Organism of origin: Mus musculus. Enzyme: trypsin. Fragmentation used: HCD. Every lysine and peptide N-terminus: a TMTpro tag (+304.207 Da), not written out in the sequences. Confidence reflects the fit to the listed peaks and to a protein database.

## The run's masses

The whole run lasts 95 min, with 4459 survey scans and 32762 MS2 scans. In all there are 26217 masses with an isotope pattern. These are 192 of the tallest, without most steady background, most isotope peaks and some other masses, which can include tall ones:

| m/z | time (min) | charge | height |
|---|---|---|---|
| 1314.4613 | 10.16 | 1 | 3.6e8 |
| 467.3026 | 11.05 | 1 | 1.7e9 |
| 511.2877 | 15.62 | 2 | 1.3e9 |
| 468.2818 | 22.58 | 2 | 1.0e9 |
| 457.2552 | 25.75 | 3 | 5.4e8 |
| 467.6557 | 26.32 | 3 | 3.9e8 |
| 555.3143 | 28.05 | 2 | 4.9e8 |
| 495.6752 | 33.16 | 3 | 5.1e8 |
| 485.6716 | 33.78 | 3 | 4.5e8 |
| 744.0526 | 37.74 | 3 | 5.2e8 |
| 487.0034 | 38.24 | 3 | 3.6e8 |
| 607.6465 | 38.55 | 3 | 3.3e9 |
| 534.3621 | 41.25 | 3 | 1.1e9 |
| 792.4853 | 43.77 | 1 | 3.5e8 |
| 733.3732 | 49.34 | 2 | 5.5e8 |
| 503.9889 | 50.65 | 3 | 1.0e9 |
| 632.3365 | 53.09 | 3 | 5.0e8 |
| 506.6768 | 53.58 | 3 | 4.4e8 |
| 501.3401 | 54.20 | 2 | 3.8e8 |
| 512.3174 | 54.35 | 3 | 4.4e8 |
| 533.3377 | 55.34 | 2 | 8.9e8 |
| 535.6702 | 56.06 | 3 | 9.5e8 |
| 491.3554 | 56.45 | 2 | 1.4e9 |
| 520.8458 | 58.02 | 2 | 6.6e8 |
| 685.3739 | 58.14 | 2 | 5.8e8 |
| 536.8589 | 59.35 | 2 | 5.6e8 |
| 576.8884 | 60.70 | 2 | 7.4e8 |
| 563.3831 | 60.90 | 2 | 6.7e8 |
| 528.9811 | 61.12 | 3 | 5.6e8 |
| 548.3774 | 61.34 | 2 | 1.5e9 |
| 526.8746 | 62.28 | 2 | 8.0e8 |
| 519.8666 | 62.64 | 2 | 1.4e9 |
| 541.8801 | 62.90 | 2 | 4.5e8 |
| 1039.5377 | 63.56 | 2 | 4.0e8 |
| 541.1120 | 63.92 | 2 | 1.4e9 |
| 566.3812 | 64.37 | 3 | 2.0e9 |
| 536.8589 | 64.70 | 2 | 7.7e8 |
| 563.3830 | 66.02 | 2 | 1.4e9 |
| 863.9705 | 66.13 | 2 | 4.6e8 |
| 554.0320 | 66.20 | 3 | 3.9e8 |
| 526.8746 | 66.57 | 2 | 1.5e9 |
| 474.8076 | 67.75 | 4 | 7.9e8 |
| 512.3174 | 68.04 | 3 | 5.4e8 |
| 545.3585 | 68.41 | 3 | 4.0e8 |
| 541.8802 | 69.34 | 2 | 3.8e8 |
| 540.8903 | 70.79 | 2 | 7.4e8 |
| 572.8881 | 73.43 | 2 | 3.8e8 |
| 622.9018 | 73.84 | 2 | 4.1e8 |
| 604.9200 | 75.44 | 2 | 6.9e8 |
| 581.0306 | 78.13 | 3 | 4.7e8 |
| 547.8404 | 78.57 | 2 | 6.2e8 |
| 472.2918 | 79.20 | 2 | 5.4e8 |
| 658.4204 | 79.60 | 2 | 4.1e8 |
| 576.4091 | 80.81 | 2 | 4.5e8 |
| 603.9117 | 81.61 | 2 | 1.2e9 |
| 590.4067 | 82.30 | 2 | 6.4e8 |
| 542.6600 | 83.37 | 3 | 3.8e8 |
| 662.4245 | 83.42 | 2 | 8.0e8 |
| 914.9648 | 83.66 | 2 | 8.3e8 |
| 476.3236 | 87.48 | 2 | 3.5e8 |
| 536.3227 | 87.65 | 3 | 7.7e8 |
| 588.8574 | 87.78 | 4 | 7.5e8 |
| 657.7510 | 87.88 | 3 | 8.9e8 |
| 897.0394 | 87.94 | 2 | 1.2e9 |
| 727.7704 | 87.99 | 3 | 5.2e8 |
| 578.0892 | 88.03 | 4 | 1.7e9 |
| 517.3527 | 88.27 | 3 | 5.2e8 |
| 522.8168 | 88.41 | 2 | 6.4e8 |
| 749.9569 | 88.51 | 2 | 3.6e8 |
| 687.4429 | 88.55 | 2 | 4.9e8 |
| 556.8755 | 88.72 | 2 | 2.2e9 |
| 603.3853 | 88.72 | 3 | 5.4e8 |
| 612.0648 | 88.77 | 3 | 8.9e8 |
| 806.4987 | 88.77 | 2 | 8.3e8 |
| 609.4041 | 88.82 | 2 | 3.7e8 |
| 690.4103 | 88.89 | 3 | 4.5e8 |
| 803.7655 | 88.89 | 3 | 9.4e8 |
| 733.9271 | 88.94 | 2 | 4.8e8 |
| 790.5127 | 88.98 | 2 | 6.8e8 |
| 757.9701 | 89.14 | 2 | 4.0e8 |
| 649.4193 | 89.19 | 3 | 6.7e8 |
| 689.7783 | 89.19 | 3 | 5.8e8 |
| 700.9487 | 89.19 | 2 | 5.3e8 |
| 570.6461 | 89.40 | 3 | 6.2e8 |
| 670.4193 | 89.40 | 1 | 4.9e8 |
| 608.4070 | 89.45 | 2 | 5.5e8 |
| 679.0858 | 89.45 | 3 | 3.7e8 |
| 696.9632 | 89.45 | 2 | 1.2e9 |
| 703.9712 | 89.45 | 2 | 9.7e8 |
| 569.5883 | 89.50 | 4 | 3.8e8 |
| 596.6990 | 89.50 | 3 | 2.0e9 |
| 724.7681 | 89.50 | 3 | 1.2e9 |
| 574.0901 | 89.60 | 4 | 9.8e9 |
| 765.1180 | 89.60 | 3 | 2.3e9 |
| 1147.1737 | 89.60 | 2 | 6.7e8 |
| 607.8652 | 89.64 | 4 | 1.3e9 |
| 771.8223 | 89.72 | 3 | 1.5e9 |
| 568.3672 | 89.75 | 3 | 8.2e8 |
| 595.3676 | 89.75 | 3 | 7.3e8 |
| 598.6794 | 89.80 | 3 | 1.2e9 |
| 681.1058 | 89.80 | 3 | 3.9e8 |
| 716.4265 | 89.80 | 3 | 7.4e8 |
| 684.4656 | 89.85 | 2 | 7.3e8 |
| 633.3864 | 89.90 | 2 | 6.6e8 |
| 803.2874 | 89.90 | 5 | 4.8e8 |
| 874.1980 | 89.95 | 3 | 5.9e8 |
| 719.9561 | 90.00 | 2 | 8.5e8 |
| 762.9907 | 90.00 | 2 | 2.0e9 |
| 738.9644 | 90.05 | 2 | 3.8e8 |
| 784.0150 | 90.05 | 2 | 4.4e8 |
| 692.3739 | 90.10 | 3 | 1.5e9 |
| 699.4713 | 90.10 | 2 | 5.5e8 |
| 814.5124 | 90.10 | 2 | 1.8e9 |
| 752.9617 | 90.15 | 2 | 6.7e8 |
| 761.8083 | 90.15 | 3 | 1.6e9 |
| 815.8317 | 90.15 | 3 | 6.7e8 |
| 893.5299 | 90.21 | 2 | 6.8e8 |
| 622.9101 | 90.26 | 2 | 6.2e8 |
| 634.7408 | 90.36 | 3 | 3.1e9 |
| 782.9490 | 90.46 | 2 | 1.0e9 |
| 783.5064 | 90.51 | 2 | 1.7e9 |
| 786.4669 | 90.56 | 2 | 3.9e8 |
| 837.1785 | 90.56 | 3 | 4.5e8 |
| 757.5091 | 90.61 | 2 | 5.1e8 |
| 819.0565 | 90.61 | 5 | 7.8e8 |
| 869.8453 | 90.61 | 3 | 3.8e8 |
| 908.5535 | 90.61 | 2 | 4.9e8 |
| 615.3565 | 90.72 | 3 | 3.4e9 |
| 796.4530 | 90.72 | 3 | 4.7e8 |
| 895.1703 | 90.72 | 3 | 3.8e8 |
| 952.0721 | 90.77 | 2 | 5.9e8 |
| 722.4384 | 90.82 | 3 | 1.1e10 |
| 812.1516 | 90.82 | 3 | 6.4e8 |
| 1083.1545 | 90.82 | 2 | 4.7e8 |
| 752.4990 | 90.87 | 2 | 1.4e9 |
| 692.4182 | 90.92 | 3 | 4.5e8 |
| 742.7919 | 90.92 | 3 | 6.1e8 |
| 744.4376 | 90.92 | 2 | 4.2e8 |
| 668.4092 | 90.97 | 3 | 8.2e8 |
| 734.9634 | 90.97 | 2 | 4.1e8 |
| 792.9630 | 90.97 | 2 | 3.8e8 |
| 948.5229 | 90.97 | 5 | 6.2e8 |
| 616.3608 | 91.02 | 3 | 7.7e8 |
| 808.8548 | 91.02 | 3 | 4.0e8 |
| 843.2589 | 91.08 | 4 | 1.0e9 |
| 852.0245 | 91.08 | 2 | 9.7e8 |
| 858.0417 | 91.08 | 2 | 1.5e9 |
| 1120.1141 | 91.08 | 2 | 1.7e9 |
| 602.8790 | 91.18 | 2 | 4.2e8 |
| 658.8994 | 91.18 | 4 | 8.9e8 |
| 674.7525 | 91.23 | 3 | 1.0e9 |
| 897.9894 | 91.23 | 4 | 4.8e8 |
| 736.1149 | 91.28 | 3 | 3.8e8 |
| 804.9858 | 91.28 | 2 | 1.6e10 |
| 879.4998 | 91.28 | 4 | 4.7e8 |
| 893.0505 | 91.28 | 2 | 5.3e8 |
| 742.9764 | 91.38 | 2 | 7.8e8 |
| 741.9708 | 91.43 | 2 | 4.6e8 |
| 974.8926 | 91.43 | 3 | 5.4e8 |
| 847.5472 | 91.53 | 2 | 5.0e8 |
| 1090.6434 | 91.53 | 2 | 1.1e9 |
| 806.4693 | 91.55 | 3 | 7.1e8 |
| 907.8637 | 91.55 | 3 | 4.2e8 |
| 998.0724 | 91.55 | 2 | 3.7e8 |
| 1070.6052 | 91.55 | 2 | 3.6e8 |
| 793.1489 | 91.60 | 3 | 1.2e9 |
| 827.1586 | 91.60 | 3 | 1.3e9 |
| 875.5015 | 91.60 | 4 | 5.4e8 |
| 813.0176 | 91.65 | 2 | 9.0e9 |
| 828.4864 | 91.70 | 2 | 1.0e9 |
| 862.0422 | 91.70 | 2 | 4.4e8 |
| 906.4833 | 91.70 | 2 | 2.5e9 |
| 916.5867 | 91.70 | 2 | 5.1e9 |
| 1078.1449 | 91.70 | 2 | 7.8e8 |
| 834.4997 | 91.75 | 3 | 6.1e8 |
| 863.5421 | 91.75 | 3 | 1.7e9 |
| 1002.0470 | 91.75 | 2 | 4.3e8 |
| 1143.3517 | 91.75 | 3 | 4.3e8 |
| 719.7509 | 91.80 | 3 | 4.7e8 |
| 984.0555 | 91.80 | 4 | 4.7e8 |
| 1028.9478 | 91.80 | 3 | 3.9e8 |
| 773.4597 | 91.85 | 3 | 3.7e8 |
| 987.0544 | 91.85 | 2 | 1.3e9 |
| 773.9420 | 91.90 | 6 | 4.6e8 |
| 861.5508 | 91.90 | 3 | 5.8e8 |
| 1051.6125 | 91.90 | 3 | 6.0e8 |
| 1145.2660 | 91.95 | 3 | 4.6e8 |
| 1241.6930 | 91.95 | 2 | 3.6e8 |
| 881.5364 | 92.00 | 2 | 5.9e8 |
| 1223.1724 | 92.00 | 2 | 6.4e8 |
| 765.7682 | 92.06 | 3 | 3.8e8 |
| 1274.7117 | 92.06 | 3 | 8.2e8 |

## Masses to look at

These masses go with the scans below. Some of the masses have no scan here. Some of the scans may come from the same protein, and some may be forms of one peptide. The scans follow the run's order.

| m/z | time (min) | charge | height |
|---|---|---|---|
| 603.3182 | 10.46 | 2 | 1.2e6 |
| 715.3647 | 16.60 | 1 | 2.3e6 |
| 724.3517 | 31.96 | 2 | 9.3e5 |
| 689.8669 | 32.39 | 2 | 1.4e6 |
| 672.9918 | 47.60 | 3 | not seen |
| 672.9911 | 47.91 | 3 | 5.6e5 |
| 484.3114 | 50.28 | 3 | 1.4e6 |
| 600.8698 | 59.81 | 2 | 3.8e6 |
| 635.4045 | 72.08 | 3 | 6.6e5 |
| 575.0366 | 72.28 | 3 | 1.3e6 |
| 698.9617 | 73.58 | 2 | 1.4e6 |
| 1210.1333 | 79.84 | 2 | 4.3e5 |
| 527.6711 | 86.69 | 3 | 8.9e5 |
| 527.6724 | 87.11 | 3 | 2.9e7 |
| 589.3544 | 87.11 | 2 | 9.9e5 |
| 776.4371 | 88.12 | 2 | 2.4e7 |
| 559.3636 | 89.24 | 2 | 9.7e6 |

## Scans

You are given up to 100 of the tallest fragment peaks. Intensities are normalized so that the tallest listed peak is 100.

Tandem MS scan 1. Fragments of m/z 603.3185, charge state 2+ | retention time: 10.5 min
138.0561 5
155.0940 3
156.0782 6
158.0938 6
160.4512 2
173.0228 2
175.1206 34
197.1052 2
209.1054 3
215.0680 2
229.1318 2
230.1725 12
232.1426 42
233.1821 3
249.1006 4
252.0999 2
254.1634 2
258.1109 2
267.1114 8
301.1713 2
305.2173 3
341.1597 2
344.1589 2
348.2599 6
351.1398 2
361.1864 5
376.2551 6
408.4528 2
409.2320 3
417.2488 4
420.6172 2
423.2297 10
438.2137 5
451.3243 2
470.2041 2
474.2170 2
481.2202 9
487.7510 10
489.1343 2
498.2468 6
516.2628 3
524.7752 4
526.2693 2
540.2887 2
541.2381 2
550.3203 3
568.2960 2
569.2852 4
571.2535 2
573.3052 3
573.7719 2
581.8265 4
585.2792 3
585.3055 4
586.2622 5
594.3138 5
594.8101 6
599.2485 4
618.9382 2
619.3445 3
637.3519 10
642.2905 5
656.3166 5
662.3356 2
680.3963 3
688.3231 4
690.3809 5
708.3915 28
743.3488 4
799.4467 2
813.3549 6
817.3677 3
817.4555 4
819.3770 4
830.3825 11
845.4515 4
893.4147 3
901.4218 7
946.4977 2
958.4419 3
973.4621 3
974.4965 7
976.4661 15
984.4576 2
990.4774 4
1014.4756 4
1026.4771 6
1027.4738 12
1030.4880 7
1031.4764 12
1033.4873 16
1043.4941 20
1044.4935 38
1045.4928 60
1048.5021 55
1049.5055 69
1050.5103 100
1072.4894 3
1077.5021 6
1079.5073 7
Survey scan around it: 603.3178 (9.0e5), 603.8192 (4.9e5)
Explained peaks: 175.1206 (y1 +R) | 232.1426 (y2 +G) | 361.1864 (y3 +E) | 498.2468 (y4 +H) | 569.2852 (y5 +A) | 656.3166 (y6 +S) | 743.3488 (y7 +S) | 830.3825 (y8 +S) | 376.2551 (b1 +A) | 550.3203 (b3 +SS) | 637.3519 (b4 +S) | 708.3915 (b5 +A) | 845.4515 (b6 +H) | 423.2297 (b6²⁺) | 974.4965 (b7 +E) | 487.7510 (b7²⁺) | 516.2628 (b8²⁺ +G) | 158.0938 (y1-NH3) | 344.1589 (y3-NH3) | 481.2202 (y4-NH3) | 813.3549 (y8-NH3) | 619.3445 (b4-H2O) | 690.3809 (b5-H2O) | 348.2599 (a1) | 680.3963 (a5) | 817.4555 (a6) | 946.4977 (a7) | 594.3138 (prec-H2O²⁺) | 594.8101 (prec-NH3²⁺) | 305.2173 (tag ion)
Ranked matches:
1. ASSSAHEGR (confidence 0.99)
Source protein: Arginine-glutamic acid dipeptide repeats protein (Rere, Q80TZ9)

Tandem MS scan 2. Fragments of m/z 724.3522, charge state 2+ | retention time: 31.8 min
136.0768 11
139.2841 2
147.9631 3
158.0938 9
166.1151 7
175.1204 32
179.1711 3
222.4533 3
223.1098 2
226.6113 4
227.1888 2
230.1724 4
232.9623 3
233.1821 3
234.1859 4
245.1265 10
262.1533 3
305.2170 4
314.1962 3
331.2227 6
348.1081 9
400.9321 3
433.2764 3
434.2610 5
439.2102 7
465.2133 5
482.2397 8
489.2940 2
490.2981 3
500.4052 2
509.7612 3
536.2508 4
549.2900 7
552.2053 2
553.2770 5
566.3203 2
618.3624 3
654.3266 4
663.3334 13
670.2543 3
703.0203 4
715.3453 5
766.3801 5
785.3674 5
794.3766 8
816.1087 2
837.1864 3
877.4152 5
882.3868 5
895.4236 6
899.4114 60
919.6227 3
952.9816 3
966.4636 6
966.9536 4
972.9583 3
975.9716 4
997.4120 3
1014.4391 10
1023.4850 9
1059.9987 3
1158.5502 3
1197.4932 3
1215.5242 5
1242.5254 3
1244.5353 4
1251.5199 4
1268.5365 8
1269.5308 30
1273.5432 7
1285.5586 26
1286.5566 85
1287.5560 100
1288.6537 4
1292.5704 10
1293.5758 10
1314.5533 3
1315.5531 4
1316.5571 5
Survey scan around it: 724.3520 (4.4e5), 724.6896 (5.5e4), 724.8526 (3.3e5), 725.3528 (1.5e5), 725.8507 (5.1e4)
Explained peaks: 175.1204 (y1 +R) | 262.1533 (y2 +S) | 482.2397 (y4 +GY) | 553.2770 (y5 +A) | 654.3266 (y6 +T) | 785.3674 (y7 +M) | 899.4114 (y8 +N) | 1014.4391 (y9 +D) | 434.2610 (b1 +E) | 549.2900 (b2 +D) | 663.3334 (b3 +N) | 794.3766 (b4 +M) | 895.4236 (b5 +T) | 966.4636 (b6 +A) | 1023.4850 (b7 +G) | 158.0938 (y1-NH3) | 245.1265 (y2-NH3) | 465.2133 (y4-NH3) | 536.2508 (y5-NH3) | 882.3868 (y8-NH3) | 997.4120 (y9-NH3) | 877.4152 (b5-H2O) | 766.3801 (a4) | 715.3453 (prec-H2O²⁺) | 136.0768 (imm(Y)) | 305.2170 (tag ion)
Ranked matches:
1. EDNMTAGYSR (confidence 0.99)
Source protein: RIKEN cDNA 1500009L16 gene (1500009L16Rik, A0A1W2P6X0)

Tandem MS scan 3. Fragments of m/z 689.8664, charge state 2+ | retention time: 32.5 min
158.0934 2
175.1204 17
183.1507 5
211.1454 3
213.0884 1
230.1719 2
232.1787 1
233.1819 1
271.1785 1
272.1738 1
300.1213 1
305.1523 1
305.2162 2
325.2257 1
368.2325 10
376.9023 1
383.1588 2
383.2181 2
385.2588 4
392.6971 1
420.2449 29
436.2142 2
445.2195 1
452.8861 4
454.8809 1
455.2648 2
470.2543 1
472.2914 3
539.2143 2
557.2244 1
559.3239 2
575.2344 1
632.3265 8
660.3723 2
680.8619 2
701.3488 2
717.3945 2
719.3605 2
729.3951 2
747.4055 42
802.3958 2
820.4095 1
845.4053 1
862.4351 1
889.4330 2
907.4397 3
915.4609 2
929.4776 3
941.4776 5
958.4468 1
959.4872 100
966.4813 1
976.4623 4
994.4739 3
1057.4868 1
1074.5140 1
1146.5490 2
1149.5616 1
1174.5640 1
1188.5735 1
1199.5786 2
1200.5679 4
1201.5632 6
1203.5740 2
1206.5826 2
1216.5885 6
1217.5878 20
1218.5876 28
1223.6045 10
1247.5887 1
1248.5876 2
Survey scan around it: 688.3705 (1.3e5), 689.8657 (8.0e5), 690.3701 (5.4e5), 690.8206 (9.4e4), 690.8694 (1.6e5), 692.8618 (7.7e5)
Explained peaks: 175.1204 (y1 +R) | 385.2588 (y3 +PI) | 472.2914 (y4 +S) | 559.3239 (y5 +S) | 660.3723 (y6 +T) | 747.4055 (y7 +S) | 862.4351 (y8 +D) | 959.4872 (y9 +P) | 420.2449 (b1 +D) | 632.3265 (b3 +PD) | 719.3605 (b4 +S) | 820.4095 (b5 +T) | 907.4397 (b6 +S) | 994.4739 (b7 +S) | 158.0934 (y1-NH3) | 271.1785 (y2-NH3) | 368.2325 (y3-NH3) | 455.2648 (y4-NH3) | 729.3951 (y7-H2O) | 845.4053 (y8-NH3) | 941.4776 (y9-H2O) | 701.3488 (b4-H2O) | 802.3958 (b5-H2O) | 889.4330 (b6-H2O) | 976.4623 (b7-H2O) | 966.4813 (a7) | 680.8619 (prec-H2O²⁺) | 183.1507 (int. PI-CO) | 211.1454 (int. PI) | 213.0884 (int. PD) | 300.1213 (int. PDS) | 575.2344 (int. PDSTSS) | 305.2162 (tag ion)
Ranked matches:
1. DPDSTSSPIR (confidence 0.99)
Source protein: Cadherin-10 (Cdh10, P70408)

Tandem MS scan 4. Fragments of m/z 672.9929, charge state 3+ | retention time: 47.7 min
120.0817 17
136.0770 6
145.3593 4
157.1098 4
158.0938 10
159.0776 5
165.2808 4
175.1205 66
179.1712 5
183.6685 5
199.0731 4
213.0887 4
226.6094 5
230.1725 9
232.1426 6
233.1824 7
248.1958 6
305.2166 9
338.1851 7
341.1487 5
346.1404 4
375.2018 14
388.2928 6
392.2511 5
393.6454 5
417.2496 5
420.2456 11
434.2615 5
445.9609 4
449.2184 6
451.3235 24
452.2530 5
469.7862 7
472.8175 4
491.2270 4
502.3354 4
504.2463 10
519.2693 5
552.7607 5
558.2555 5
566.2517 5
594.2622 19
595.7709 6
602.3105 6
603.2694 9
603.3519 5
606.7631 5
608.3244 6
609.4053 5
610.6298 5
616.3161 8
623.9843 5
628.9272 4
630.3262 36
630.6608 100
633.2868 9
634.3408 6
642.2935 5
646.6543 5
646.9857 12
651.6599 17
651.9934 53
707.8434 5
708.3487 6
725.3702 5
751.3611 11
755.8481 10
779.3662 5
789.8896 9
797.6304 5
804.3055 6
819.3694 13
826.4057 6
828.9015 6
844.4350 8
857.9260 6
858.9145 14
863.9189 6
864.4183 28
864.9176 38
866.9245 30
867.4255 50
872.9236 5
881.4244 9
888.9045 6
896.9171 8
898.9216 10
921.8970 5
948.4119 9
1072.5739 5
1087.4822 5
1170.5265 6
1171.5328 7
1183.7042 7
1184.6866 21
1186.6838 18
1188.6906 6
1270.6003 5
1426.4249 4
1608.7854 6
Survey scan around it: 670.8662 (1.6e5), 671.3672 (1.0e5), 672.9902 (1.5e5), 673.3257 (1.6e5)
Explained peaks: 175.1205 (y1 +R) | 375.2018 (y3 +AE) | 504.2463 (y4 +E) | 633.2868 (y5 +E) | 819.3694 (y6 +W) | 948.4119 (y7 +E) | 552.7607 (y8²⁺ +R) | 452.2530 (b1 +M(+15.99)) | 157.1098 (y1-H2O) | 158.0938 (y1-NH3) | 1087.4822 (y8-NH3) | 651.6599 (prec-CH4SO³⁺) | 305.2166 (tag ion)
Ranked matches:
1. M(+15.99)SQVM(+15.99)REWEEAER (confidence 0.90)
Source protein: Amyloid-beta precursor protein (App, P12023)

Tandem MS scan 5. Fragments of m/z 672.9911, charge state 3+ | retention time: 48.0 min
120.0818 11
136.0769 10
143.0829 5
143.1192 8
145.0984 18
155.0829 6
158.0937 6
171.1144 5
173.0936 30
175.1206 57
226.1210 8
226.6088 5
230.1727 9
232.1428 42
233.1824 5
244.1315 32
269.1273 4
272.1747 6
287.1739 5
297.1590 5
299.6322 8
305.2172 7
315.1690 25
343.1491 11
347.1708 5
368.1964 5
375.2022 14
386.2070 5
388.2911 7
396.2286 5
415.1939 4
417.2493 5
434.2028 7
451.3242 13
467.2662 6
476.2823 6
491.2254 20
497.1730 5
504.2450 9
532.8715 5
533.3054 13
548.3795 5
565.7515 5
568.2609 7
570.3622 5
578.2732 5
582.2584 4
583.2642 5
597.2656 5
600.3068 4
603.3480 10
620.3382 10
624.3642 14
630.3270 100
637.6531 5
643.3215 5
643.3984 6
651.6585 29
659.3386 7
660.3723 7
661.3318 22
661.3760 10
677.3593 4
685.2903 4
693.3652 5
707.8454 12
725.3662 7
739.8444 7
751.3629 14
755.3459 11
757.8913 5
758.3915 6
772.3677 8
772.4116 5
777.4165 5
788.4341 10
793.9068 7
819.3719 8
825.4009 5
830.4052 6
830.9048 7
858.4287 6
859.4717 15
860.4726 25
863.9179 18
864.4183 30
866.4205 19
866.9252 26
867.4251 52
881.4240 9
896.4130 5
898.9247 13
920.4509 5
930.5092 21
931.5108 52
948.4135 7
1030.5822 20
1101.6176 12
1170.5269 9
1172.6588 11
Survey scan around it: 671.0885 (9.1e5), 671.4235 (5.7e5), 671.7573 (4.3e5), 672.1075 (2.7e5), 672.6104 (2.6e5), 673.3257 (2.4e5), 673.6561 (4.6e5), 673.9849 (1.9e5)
The same precursor as scan 4 and at about the same time. Recurring here: scan 4's y1, y3, y4, y6 and y7.
Explained peaks: 175.1206 (y1 +R) | 375.2022 (y3 +AE) | 504.2450 (y4 +E) | 819.3719 (y6 +WE) | 948.4135 (y7 +E) | 739.8444 (y11²⁺) | 158.0937 (y1-NH3) | 707.8454 (y11-CH4SO²⁺) | 603.3480 (b3-CH4SO) | 651.6585 (prec-CH4SO³⁺) | 305.2172 (tag ion)
Ranked matches:
1. M(+15.99)SQVM(+15.99)REWEEAER (confidence 0.90)
Source protein: Amyloid-beta precursor protein (App, P12023)

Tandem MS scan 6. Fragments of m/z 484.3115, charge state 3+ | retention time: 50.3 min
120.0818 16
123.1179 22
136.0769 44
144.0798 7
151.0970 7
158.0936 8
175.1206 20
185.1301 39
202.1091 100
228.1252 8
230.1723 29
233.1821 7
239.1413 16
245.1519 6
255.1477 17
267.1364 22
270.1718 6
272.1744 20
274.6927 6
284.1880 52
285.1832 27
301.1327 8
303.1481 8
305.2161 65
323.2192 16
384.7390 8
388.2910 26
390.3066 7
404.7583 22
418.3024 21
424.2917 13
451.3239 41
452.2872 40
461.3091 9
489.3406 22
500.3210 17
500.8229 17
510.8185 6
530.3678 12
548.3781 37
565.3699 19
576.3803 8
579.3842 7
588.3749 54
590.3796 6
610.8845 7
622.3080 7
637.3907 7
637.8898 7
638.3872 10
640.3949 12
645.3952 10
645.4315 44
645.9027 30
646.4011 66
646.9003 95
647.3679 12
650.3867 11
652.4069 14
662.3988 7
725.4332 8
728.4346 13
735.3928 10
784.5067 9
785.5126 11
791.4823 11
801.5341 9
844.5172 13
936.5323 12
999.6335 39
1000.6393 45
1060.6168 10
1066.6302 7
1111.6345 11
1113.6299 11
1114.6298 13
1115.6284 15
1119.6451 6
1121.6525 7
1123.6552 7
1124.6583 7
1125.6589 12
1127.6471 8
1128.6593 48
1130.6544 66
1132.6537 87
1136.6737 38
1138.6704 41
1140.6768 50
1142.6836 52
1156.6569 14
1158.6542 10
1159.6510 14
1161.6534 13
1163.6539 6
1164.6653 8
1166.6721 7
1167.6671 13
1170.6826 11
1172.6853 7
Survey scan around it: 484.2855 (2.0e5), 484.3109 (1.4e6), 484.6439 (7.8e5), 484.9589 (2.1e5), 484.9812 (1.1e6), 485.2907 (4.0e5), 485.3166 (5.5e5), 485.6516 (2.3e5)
Explained peaks: 175.1206 (y1 +R) | 272.1744 (y2 +P) | 801.5341 (y4 +PK) | 999.6335 (y6 +PT) | 500.3210 (y6²⁺) | 452.2872 (b1 +F) | 650.3867 (b3 +PT) | 590.3796 (b5²⁺ +PK) | 158.0936 (y1-NH3) | 255.1477 (y2-NH3) | 784.5067 (y4-NH3) | 424.2917 (a1) | 120.0818 (imm(F)) | 305.2161 (tag ion) | 500.8229 (y6²⁺+i) | 1000.6393 (y6+i)
Ranked matches:
1. FPTPKPR (confidence 0.45)
2. another sequence or form (confidence 0.55)
Source protein: FYVE, RhoGEF and PH domain-containing protein 6 (Fgd6, Q69ZL1), if the peptide is right

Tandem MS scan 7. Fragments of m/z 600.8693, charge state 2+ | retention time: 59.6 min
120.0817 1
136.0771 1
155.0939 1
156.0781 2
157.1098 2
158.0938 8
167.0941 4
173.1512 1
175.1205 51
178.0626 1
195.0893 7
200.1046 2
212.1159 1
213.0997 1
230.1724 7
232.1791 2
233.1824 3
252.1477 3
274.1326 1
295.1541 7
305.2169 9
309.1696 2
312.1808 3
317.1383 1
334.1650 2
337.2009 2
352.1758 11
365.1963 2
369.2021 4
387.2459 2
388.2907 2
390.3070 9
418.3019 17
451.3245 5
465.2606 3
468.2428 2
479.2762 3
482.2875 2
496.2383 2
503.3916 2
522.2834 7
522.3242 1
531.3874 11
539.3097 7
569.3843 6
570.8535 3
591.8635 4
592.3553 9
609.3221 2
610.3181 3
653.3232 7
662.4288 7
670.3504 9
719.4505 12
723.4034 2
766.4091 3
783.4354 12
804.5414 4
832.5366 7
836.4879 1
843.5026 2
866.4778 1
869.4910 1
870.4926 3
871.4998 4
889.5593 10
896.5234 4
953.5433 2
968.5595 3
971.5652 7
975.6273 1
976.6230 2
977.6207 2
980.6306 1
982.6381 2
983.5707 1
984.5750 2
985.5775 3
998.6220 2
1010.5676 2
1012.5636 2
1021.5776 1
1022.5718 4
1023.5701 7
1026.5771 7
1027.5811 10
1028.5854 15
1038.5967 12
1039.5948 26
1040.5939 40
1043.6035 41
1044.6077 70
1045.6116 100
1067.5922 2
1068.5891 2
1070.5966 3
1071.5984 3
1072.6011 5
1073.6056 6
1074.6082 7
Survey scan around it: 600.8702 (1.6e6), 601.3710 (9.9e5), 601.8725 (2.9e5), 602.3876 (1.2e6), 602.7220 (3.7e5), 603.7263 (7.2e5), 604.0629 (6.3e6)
Explained peaks: 175.1205 (y1 +R) | 312.1808 (y2 +H) | 369.2021 (y3 +G) | 482.2875 (y4 +I) | 539.3097 (y5 +G) | 670.3504 (y6 +M) | 783.4354 (y7 +I) | 418.3019 (b1 +L) | 531.3874 (b2 +I) | 662.4288 (b3 +M) | 719.4505 (b4 +G) | 832.5366 (b5 +I) | 889.5593 (b6 +G) | 157.1098 (y1-H2O) | 158.0938 (y1-NH3) | 295.1541 (y2-NH3) | 352.1758 (y3-NH3) | 465.2606 (y4-NH3) | 522.2834 (y5-NH3) | 653.3232 (y6-NH3) | 766.4091 (y7-NH3) | 390.3070 (a1) | 503.3916 (a2) | 804.5414 (a5) | 591.8635 (prec-H2O²⁺) | 592.3553 (prec-NH3²⁺) | 365.1963 (int. GIGH) | 305.2169 (tag ion)
Ranked matches:
1. LIMGIGHR (confidence 0.99)
Source protein: ATP-citrate synthase (Acly, Q91V92)

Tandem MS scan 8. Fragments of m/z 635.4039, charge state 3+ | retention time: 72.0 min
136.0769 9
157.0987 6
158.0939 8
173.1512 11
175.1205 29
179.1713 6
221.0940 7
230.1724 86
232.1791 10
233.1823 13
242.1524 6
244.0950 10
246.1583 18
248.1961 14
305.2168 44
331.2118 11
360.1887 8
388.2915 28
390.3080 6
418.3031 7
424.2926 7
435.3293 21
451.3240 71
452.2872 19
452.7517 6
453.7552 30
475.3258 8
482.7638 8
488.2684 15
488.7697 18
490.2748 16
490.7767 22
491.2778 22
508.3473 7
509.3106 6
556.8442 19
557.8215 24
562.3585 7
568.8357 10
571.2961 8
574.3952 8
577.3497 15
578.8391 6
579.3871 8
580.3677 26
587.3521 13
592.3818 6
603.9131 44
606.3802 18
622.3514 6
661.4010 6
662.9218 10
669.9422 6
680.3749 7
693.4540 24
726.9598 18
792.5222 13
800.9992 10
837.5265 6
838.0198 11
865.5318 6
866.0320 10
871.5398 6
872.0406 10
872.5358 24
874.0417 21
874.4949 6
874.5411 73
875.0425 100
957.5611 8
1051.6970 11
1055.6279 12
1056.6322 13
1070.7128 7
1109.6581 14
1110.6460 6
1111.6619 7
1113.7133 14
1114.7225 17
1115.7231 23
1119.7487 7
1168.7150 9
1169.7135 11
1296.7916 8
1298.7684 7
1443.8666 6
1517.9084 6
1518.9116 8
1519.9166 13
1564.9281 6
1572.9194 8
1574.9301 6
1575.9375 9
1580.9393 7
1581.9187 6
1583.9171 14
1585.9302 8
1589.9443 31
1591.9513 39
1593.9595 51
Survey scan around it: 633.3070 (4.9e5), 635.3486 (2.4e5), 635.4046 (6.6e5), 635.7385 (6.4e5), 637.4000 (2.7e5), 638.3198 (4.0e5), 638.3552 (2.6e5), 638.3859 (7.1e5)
Explained peaks: 451.3240 (y1 +K) | 580.3677 (y2 +E) | 693.4540 (y3 +I) | 792.5222 (y4 +V) | 669.9422 (y6²⁺ +NK) | 726.9598 (y8²⁺ +GG) | 452.2872 (b1 +F) | 509.3106 (b2 +G) | 680.3749 (b4 +GN) | 556.8442 (b5²⁺ +K) | 606.3802 (b6²⁺ +V) | 662.9218 (b7²⁺ +I) | 562.3585 (y2-H2O) | 603.9131 (y5-H2O²⁺) | 424.2926 (a1) | 305.2168 (tag ion)
Ranked matches:
1. FGGNKVIEK (confidence 0.99)
Source protein: Acetyl-CoA carboxylase 1 (Acaca, Q5SWU9)

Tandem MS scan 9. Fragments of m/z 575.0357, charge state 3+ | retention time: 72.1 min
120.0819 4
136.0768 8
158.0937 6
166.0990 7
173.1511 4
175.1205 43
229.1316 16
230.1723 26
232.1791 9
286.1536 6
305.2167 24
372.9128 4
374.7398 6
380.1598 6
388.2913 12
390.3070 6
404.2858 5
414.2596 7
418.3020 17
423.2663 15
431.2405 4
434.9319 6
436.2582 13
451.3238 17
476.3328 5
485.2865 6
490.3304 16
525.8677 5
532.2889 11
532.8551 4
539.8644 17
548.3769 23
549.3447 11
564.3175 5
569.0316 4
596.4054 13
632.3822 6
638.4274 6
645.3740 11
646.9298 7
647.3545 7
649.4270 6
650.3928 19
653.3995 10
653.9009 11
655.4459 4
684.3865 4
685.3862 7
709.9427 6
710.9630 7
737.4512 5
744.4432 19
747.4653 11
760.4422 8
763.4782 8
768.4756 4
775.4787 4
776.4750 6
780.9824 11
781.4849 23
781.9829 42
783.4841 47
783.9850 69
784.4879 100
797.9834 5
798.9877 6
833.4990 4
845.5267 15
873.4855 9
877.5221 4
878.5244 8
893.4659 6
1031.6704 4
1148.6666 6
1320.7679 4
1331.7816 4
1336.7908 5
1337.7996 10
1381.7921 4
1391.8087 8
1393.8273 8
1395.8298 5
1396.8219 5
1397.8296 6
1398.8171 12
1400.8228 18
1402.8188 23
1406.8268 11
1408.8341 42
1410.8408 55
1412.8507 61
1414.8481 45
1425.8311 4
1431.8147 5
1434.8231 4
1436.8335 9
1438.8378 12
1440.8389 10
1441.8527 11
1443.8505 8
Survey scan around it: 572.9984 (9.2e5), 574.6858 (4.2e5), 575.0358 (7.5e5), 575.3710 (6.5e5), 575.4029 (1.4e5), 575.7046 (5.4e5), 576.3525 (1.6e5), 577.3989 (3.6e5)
Explained peaks: 175.1205 (y1 +R) | 431.2405 (y3 +QQ) | 532.2889 (y4 +T) | 645.3740 (y5 +L) | 744.4432 (y6 +V) | 873.4855 (y7 +E) | 653.3995 (y8²⁺ +K) | 418.3020 (b1 +L) | 490.3304 (b3²⁺ +KE) | 539.8644 (b4²⁺ +V) | 596.4054 (b5²⁺ +L) | 646.9298 (b6²⁺ +T) | 710.9630 (b7²⁺ +Q) | 158.0937 (y1-NH3) | 286.1536 (y2-NH3) | 390.3070 (a1) | 569.0316 (prec-H2O³⁺) | 305.2167 (tag ion) | 653.9009 (y8²⁺+i)
Ranked matches:
1. LKEVLTQQR (confidence 0.99)
Source protein: FYVE, RhoGEF and PH domain-containing protein 6 (Fgd6, Q69ZL1)

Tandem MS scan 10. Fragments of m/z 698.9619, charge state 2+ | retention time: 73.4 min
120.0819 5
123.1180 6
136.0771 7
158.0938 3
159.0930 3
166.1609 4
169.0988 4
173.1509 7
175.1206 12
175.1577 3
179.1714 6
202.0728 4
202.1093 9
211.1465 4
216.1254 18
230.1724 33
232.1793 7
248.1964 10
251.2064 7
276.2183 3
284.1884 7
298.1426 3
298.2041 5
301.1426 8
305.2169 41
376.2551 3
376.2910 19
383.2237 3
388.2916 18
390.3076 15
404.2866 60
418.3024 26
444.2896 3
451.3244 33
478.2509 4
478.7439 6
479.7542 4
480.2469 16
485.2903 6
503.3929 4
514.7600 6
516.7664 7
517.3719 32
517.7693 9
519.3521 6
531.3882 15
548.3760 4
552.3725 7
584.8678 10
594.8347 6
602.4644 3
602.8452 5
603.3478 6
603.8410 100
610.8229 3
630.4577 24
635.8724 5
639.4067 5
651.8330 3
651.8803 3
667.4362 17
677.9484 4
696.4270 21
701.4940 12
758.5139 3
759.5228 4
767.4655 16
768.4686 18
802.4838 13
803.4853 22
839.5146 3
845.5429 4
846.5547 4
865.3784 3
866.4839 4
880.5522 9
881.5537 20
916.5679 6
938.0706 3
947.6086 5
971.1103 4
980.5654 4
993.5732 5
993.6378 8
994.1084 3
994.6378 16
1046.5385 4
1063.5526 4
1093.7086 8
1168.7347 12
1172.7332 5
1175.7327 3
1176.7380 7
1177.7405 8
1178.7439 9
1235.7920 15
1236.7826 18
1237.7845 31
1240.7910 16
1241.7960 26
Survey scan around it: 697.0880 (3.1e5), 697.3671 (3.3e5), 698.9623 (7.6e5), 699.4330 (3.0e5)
Explained peaks: 451.3244 (y1 +K) | 552.3725 (y2 +T) | 639.4067 (y3 +S) | 696.4270 (y4 +G) | 767.4655 (y5 +A) | 880.5522 (y6 +L) | 993.6378 (y7 +I) | 404.2866 (b1 +V) | 517.3719 (b2 +I) | 630.4577 (b3 +L) | 701.4940 (b4 +A) | 758.5139 (b5 +G) | 845.5429 (b6 +S) | 376.2910 (a1) | 602.4644 (a3) | 305.2169 (tag ion)
Ranked matches:
1. VILAGSTK (confidence 0.99)
Source protein: WD repeat-containing protein 19 (Wdr19, Q3UGF1)

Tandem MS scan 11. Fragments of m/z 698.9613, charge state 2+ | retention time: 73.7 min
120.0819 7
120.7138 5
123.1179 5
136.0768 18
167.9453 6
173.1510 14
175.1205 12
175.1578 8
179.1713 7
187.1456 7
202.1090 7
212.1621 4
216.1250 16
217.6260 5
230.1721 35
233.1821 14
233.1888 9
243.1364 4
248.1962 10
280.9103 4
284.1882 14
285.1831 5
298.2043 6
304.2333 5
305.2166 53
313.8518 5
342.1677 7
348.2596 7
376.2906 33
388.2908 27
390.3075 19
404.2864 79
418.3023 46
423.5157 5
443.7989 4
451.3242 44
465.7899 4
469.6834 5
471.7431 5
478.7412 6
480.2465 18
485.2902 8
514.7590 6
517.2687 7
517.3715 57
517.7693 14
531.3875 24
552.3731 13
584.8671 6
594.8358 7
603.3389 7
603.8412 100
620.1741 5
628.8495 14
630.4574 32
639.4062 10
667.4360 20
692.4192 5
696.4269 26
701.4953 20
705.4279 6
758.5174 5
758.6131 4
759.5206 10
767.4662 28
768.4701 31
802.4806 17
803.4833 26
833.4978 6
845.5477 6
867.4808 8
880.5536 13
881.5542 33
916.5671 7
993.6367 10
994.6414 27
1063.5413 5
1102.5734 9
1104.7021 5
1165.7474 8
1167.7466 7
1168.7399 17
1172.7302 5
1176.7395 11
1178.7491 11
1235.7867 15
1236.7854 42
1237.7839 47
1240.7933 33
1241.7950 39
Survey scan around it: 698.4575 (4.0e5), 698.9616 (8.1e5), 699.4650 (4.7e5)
The same precursor as scan 10 and at about the same time. Recurring here: scan 10's b6, y1, y2, y3, y4, y5, y6 and y7.
Explained peaks: 451.3242 (y1 +K) | 552.3731 (y2 +T) | 639.4062 (y3 +S) | 696.4269 (y4 +G) | 767.4662 (y5 +A) | 880.5536 (y6 +L) | 993.6367 (y7 +I) | 404.2864 (b1 +V) | 517.3715 (b2 +I) | 630.4574 (b3 +L) | 701.4953 (b4 +A) | 758.5174 (b5 +G) | 845.5477 (b6 +S) | 376.2906 (a1) | 305.2166 (tag ion)
Ranked matches:
1. VILAGSTK (confidence 0.99)
Source protein: WD repeat-containing protein 19 (Wdr19, Q3UGF1)

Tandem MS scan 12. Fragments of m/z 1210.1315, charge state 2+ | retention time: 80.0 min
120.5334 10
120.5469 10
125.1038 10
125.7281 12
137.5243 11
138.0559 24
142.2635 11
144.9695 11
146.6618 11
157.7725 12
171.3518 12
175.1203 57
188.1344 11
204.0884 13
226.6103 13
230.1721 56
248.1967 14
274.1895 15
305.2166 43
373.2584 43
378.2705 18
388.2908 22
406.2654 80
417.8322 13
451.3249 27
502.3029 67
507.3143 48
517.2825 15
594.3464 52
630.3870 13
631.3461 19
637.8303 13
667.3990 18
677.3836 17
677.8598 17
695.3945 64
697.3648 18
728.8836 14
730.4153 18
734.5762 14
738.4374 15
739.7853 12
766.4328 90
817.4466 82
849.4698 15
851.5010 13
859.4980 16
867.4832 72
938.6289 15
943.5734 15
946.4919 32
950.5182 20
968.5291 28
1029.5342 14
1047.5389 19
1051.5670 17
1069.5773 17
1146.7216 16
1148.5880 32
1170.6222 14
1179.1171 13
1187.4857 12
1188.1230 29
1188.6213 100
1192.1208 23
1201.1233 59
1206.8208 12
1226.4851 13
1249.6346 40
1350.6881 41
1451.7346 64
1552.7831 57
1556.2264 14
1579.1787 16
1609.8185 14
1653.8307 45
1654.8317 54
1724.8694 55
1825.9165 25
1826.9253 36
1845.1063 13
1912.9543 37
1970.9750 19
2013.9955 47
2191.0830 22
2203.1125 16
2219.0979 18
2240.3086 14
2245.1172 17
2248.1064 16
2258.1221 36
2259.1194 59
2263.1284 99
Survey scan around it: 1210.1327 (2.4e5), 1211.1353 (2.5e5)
Explained peaks: 175.1203 (y1 +R) | 274.1895 (y2 +V) | 373.2584 (y3 +V) | 502.3029 (y4 +E) | 631.3461 (y5 +E) | 730.4153 (y6 +V) | 817.4466 (y7 +S) | 946.4919 (y8 +E) | 1047.5389 (y9 +T) | 1148.5880 (y10 +T) | 1249.6346 (y11 +T) | 1350.6881 (y12 +T) | 1451.7346 (y13 +T) | 1552.7831 (y14 +T) | 1653.8307 (y15 +T) | 1724.8694 (y16 +A) | 1825.9165 (y17 +T) | 1912.9543 (y18 +S) | 2013.9955 (y19 +T) | 406.2654 (b1 +T) | 507.3143 (b2 +T) | 594.3464 (b3 +S) | 695.3945 (b4 +T) | 766.4328 (b5 +A) | 867.4832 (b6 +T) | 968.5291 (b7 +T) | 1069.5773 (b8 +T) | 1170.6222 (b9 +T) | 1029.5342 (y9-H2O) | 677.3836 (b4-H2O) | 849.4698 (b6-H2O) | 950.5182 (b7-H2O) | 1051.5670 (b8-H2O) | 378.2705 (a1) | 667.3990 (a4) | 738.4374 (a5) | 1201.1233 (prec-H2O²⁺) | 305.2166 (tag ion) | 1654.8317 (y15+i) | 1826.9253 (y17+i)
Ranked matches:
1. TTSTATTTTTTTESVEEVVR (confidence 0.99)
Source protein: Amyloid-beta precursor protein (App, P12023)

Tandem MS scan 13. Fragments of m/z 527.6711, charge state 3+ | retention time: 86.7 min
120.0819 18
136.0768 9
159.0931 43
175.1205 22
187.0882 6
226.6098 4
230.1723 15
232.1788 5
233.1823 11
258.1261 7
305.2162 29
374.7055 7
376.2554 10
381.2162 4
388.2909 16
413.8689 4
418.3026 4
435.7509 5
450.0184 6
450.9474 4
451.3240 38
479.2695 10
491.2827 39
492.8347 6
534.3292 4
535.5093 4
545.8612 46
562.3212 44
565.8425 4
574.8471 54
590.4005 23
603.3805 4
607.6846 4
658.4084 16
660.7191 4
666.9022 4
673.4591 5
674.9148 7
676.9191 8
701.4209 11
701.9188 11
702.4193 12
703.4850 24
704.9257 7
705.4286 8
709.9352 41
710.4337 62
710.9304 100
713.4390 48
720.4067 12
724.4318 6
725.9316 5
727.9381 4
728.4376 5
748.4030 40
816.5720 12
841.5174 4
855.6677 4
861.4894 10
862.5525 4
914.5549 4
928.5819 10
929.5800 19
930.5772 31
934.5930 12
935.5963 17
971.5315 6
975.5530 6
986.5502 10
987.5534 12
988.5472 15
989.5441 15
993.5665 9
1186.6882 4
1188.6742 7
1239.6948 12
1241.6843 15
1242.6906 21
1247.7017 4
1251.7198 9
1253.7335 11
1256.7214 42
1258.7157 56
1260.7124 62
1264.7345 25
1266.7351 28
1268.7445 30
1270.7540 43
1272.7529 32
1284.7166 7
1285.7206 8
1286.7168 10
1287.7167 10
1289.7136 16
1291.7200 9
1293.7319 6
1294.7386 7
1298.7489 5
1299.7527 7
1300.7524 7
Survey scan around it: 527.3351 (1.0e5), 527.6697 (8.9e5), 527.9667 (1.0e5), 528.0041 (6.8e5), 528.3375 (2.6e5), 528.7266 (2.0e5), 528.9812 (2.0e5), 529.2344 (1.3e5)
Explained peaks: 451.3240 (y1 +K) | 545.8612 (y6²⁺) | 603.3805 (y7²⁺ +D) | 376.2554 (b1 +A) | 491.2827 (b2 +D) | 562.3212 (b3 +A) | 748.4030 (b4 +W) | 861.4894 (b5 +L) | 565.8425 (b7²⁺ +LR) | 590.4005 (y2-NH3) | 703.4850 (y3-NH3) | 816.5720 (y4-NH3) | 534.3292 (a3) | 720.4067 (a4) | 159.0931 (imm(W)) | 305.2162 (tag ion)
Ranked matches:
1. ADAWLLRK (confidence 0.98)
Source protein: Transmembrane protein 160 (Tmem160, Q9D938)

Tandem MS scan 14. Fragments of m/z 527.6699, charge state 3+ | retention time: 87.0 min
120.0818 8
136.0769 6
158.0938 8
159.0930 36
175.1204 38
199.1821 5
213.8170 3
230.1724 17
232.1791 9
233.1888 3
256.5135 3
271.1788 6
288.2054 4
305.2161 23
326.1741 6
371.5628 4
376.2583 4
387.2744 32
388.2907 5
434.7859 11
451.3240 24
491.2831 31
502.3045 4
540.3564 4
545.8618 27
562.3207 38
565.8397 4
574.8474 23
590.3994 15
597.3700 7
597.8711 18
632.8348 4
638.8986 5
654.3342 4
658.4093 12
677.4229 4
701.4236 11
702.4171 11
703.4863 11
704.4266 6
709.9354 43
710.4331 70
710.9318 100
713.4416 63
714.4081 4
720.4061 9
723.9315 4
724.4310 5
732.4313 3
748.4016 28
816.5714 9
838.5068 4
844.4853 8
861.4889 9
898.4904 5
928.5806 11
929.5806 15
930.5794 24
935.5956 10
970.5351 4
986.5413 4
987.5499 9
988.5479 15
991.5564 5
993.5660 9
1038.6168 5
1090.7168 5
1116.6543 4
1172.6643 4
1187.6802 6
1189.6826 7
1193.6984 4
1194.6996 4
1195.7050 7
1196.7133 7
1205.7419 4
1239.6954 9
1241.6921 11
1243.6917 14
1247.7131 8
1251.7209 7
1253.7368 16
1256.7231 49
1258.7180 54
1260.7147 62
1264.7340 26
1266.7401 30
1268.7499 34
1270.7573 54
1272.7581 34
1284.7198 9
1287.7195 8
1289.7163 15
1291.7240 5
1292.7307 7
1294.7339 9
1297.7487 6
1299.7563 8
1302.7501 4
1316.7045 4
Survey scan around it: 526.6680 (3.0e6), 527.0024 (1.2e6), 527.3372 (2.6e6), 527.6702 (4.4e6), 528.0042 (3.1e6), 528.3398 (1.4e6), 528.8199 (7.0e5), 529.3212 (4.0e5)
Same precursor as scan 13 and at about the same time. The peaks in common include that scan's b1, b2, b3, b4, b5, b7²⁺, y1 and y6²⁺.
Explained peaks: 451.3240 (y1 +K) | 1090.7168 (y6) | 545.8618 (y6²⁺) | 1205.7419 (y7 +D) | 376.2583 (b1 +A) | 491.2831 (b2 +D) | 562.3207 (b3 +A) | 748.4016 (b4 +W) | 861.4889 (b5 +L) | 565.8397 (b7²⁺ +LR) | 590.3994 (y2-NH3) | 703.4863 (y3-NH3) | 816.5714 (y4-NH3) | 720.4061 (a4) | 159.0930 (imm(W)) | 305.2161 (tag ion)
Ranked matches:
1. ADAWLLRK (confidence 0.99)
Source protein: Transmembrane protein 160 (Tmem160, Q9D938)

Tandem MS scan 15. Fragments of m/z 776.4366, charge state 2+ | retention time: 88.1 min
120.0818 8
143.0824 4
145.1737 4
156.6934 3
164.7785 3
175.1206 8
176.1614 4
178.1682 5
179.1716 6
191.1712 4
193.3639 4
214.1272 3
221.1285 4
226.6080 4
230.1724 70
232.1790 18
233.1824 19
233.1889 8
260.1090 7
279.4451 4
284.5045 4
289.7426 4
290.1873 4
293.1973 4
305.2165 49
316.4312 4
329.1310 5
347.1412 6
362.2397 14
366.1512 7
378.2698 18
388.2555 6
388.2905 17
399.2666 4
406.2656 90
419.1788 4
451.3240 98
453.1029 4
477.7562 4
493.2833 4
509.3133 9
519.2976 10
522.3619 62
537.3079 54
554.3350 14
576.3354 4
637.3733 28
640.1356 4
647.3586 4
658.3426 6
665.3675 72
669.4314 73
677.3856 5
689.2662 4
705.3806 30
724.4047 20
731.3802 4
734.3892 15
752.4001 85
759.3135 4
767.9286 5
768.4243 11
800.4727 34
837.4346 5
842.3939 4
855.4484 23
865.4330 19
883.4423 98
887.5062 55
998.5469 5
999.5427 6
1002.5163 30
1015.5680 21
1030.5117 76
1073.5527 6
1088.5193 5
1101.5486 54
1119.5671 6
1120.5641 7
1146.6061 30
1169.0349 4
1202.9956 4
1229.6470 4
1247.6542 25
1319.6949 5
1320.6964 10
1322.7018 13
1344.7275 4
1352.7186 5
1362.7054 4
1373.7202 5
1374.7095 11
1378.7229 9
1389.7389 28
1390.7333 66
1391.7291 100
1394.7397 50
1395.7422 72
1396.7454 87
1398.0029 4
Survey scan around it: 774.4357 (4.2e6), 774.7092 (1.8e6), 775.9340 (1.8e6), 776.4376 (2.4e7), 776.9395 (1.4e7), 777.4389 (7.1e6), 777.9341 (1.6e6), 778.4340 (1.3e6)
Explained peaks: 451.3240 (y1 +K) | 522.3619 (y2 +A) | 669.4314 (y3 +F) | 800.4727 (y4 +M) | 887.5062 (y5 +S) | 1015.5680 (y6 +Q) | 1146.6061 (y7 +M) | 406.2656 (b1 +T) | 537.3079 (b2 +M) | 665.3675 (b3 +Q) | 752.4001 (b4 +S) | 883.4423 (b5 +M) | 1030.5117 (b6 +F) | 1101.5486 (b7 +A) | 998.5469 (y6-NH3) | 519.2976 (b2-H2O) | 647.3586 (b3-H2O) | 734.3892 (b4-H2O) | 865.4330 (b5-H2O) | 378.2698 (a1) | 509.3133 (a2) | 637.3733 (a3) | 724.4047 (a4) | 855.4484 (a5) | 1002.5163 (a6) | 1073.5527 (a7) | 767.9286 (prec-NH3²⁺) | 260.1090 (int. MQ) | 329.1310 (int. MQS-H2O) | 347.1412 (int. MQS) | 366.1512 (int. SMF) | 120.0818 (imm(F)) | 305.2165 (tag ion) | 999.5427 (y6-NH3+i)
Ranked matches:
1. TMQSMFAK (confidence 0.99)
Source protein: Isoform A of Receptor-type tyrosine-protein phosphatase delta (Ptprd, Q64487-2) (or a close relative)

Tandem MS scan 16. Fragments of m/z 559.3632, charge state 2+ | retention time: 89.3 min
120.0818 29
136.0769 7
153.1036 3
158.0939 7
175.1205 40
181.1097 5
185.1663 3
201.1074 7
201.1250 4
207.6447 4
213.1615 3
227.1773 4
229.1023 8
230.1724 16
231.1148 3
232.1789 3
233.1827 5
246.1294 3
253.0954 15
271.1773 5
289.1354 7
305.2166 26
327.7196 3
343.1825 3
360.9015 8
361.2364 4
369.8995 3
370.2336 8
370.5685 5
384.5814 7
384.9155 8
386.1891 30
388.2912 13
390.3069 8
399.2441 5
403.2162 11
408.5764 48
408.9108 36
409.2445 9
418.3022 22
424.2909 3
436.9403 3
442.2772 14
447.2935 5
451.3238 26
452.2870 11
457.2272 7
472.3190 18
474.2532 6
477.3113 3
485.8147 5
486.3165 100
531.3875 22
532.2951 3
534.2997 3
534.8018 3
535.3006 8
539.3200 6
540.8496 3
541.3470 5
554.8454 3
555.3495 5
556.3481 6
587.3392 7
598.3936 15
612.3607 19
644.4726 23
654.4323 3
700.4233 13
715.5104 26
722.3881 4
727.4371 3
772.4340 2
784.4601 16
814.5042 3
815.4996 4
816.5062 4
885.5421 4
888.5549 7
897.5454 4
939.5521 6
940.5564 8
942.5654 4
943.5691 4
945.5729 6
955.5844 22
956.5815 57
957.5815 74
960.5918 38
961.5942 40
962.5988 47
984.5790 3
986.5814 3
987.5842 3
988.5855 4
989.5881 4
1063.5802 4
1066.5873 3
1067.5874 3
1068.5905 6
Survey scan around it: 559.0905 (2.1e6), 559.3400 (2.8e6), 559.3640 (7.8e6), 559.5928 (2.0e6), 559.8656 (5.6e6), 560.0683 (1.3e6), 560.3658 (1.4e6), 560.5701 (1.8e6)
Explained peaks: 175.1205 (y1 +R) | 403.2162 (y3 +PM) | 474.2532 (y4 +A) | 587.3392 (y5 +L) | 700.4233 (y6 +I) | 418.3022 (b1 +I) | 531.3875 (b2 +I) | 644.4726 (b3 +L) | 715.5104 (b4 +A) | 158.0939 (y1-NH3) | 289.1354 (y2-NH3) | 386.1891 (y3-NH3) | 457.2272 (y4-NH3) | 390.3069 (a1) | 305.2166 (tag ion)
Ranked matches:
1. IILAPMR (confidence 0.98)
Source protein: ATP-binding cassette sub-family C member 8 (Abcc8, B2RUS7)

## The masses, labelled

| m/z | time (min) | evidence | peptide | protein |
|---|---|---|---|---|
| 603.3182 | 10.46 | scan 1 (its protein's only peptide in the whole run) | ASSSAHEGR | Rere (rests on one peptide) |
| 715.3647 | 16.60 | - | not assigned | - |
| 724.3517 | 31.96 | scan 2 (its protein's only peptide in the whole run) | EDNMTAGYSR | RIKEN cDNA 1500009L16 gene (A0A1W2P6X0) (rests on one peptide) |
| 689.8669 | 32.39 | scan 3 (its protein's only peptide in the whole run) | DPDSTSSPIR | Cdh10 (rests on one peptide) |
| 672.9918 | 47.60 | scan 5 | M(+15.99)SQVM(+15.99)REWEEAER | App |
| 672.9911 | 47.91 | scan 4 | M(+15.99)SQVM(+15.99)REWEEAER | App |
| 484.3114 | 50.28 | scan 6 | FPTPKPR (only a guess) | Fgd6, if the peptide is right |
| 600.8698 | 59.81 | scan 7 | LIMGIGHR | Acly |
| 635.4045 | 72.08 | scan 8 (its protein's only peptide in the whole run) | FGGNKVIEK | Acaca (rests on one peptide) |
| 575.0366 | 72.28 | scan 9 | LKEVLTQQR | Fgd6 |
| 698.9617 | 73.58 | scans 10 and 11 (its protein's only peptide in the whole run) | VILAGSTK | Wdr19 (rests on one peptide) |
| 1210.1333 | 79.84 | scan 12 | TTSTATTTTTTTESVEEVVR | App |
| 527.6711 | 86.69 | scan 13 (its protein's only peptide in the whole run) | ADAWLLRK | Tmem160 (rests on one peptide) |
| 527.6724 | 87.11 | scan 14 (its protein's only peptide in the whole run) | ADAWLLRK | Tmem160 (rests on one peptide) |
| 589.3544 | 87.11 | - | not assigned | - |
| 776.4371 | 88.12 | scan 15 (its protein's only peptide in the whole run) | TMQSMFAK | Ptprd (or a close relative) (rests on one peptide) |
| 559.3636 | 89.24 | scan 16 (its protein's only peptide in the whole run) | IILAPMR | Abcc8 (rests on one peptide) |

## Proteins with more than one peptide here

- Scans 4, 5 and 12: 2 peptides of Amyloid-beta precursor protein (App, P12023). These scans cover residues 269-288 and 406-418 of its 770 residues.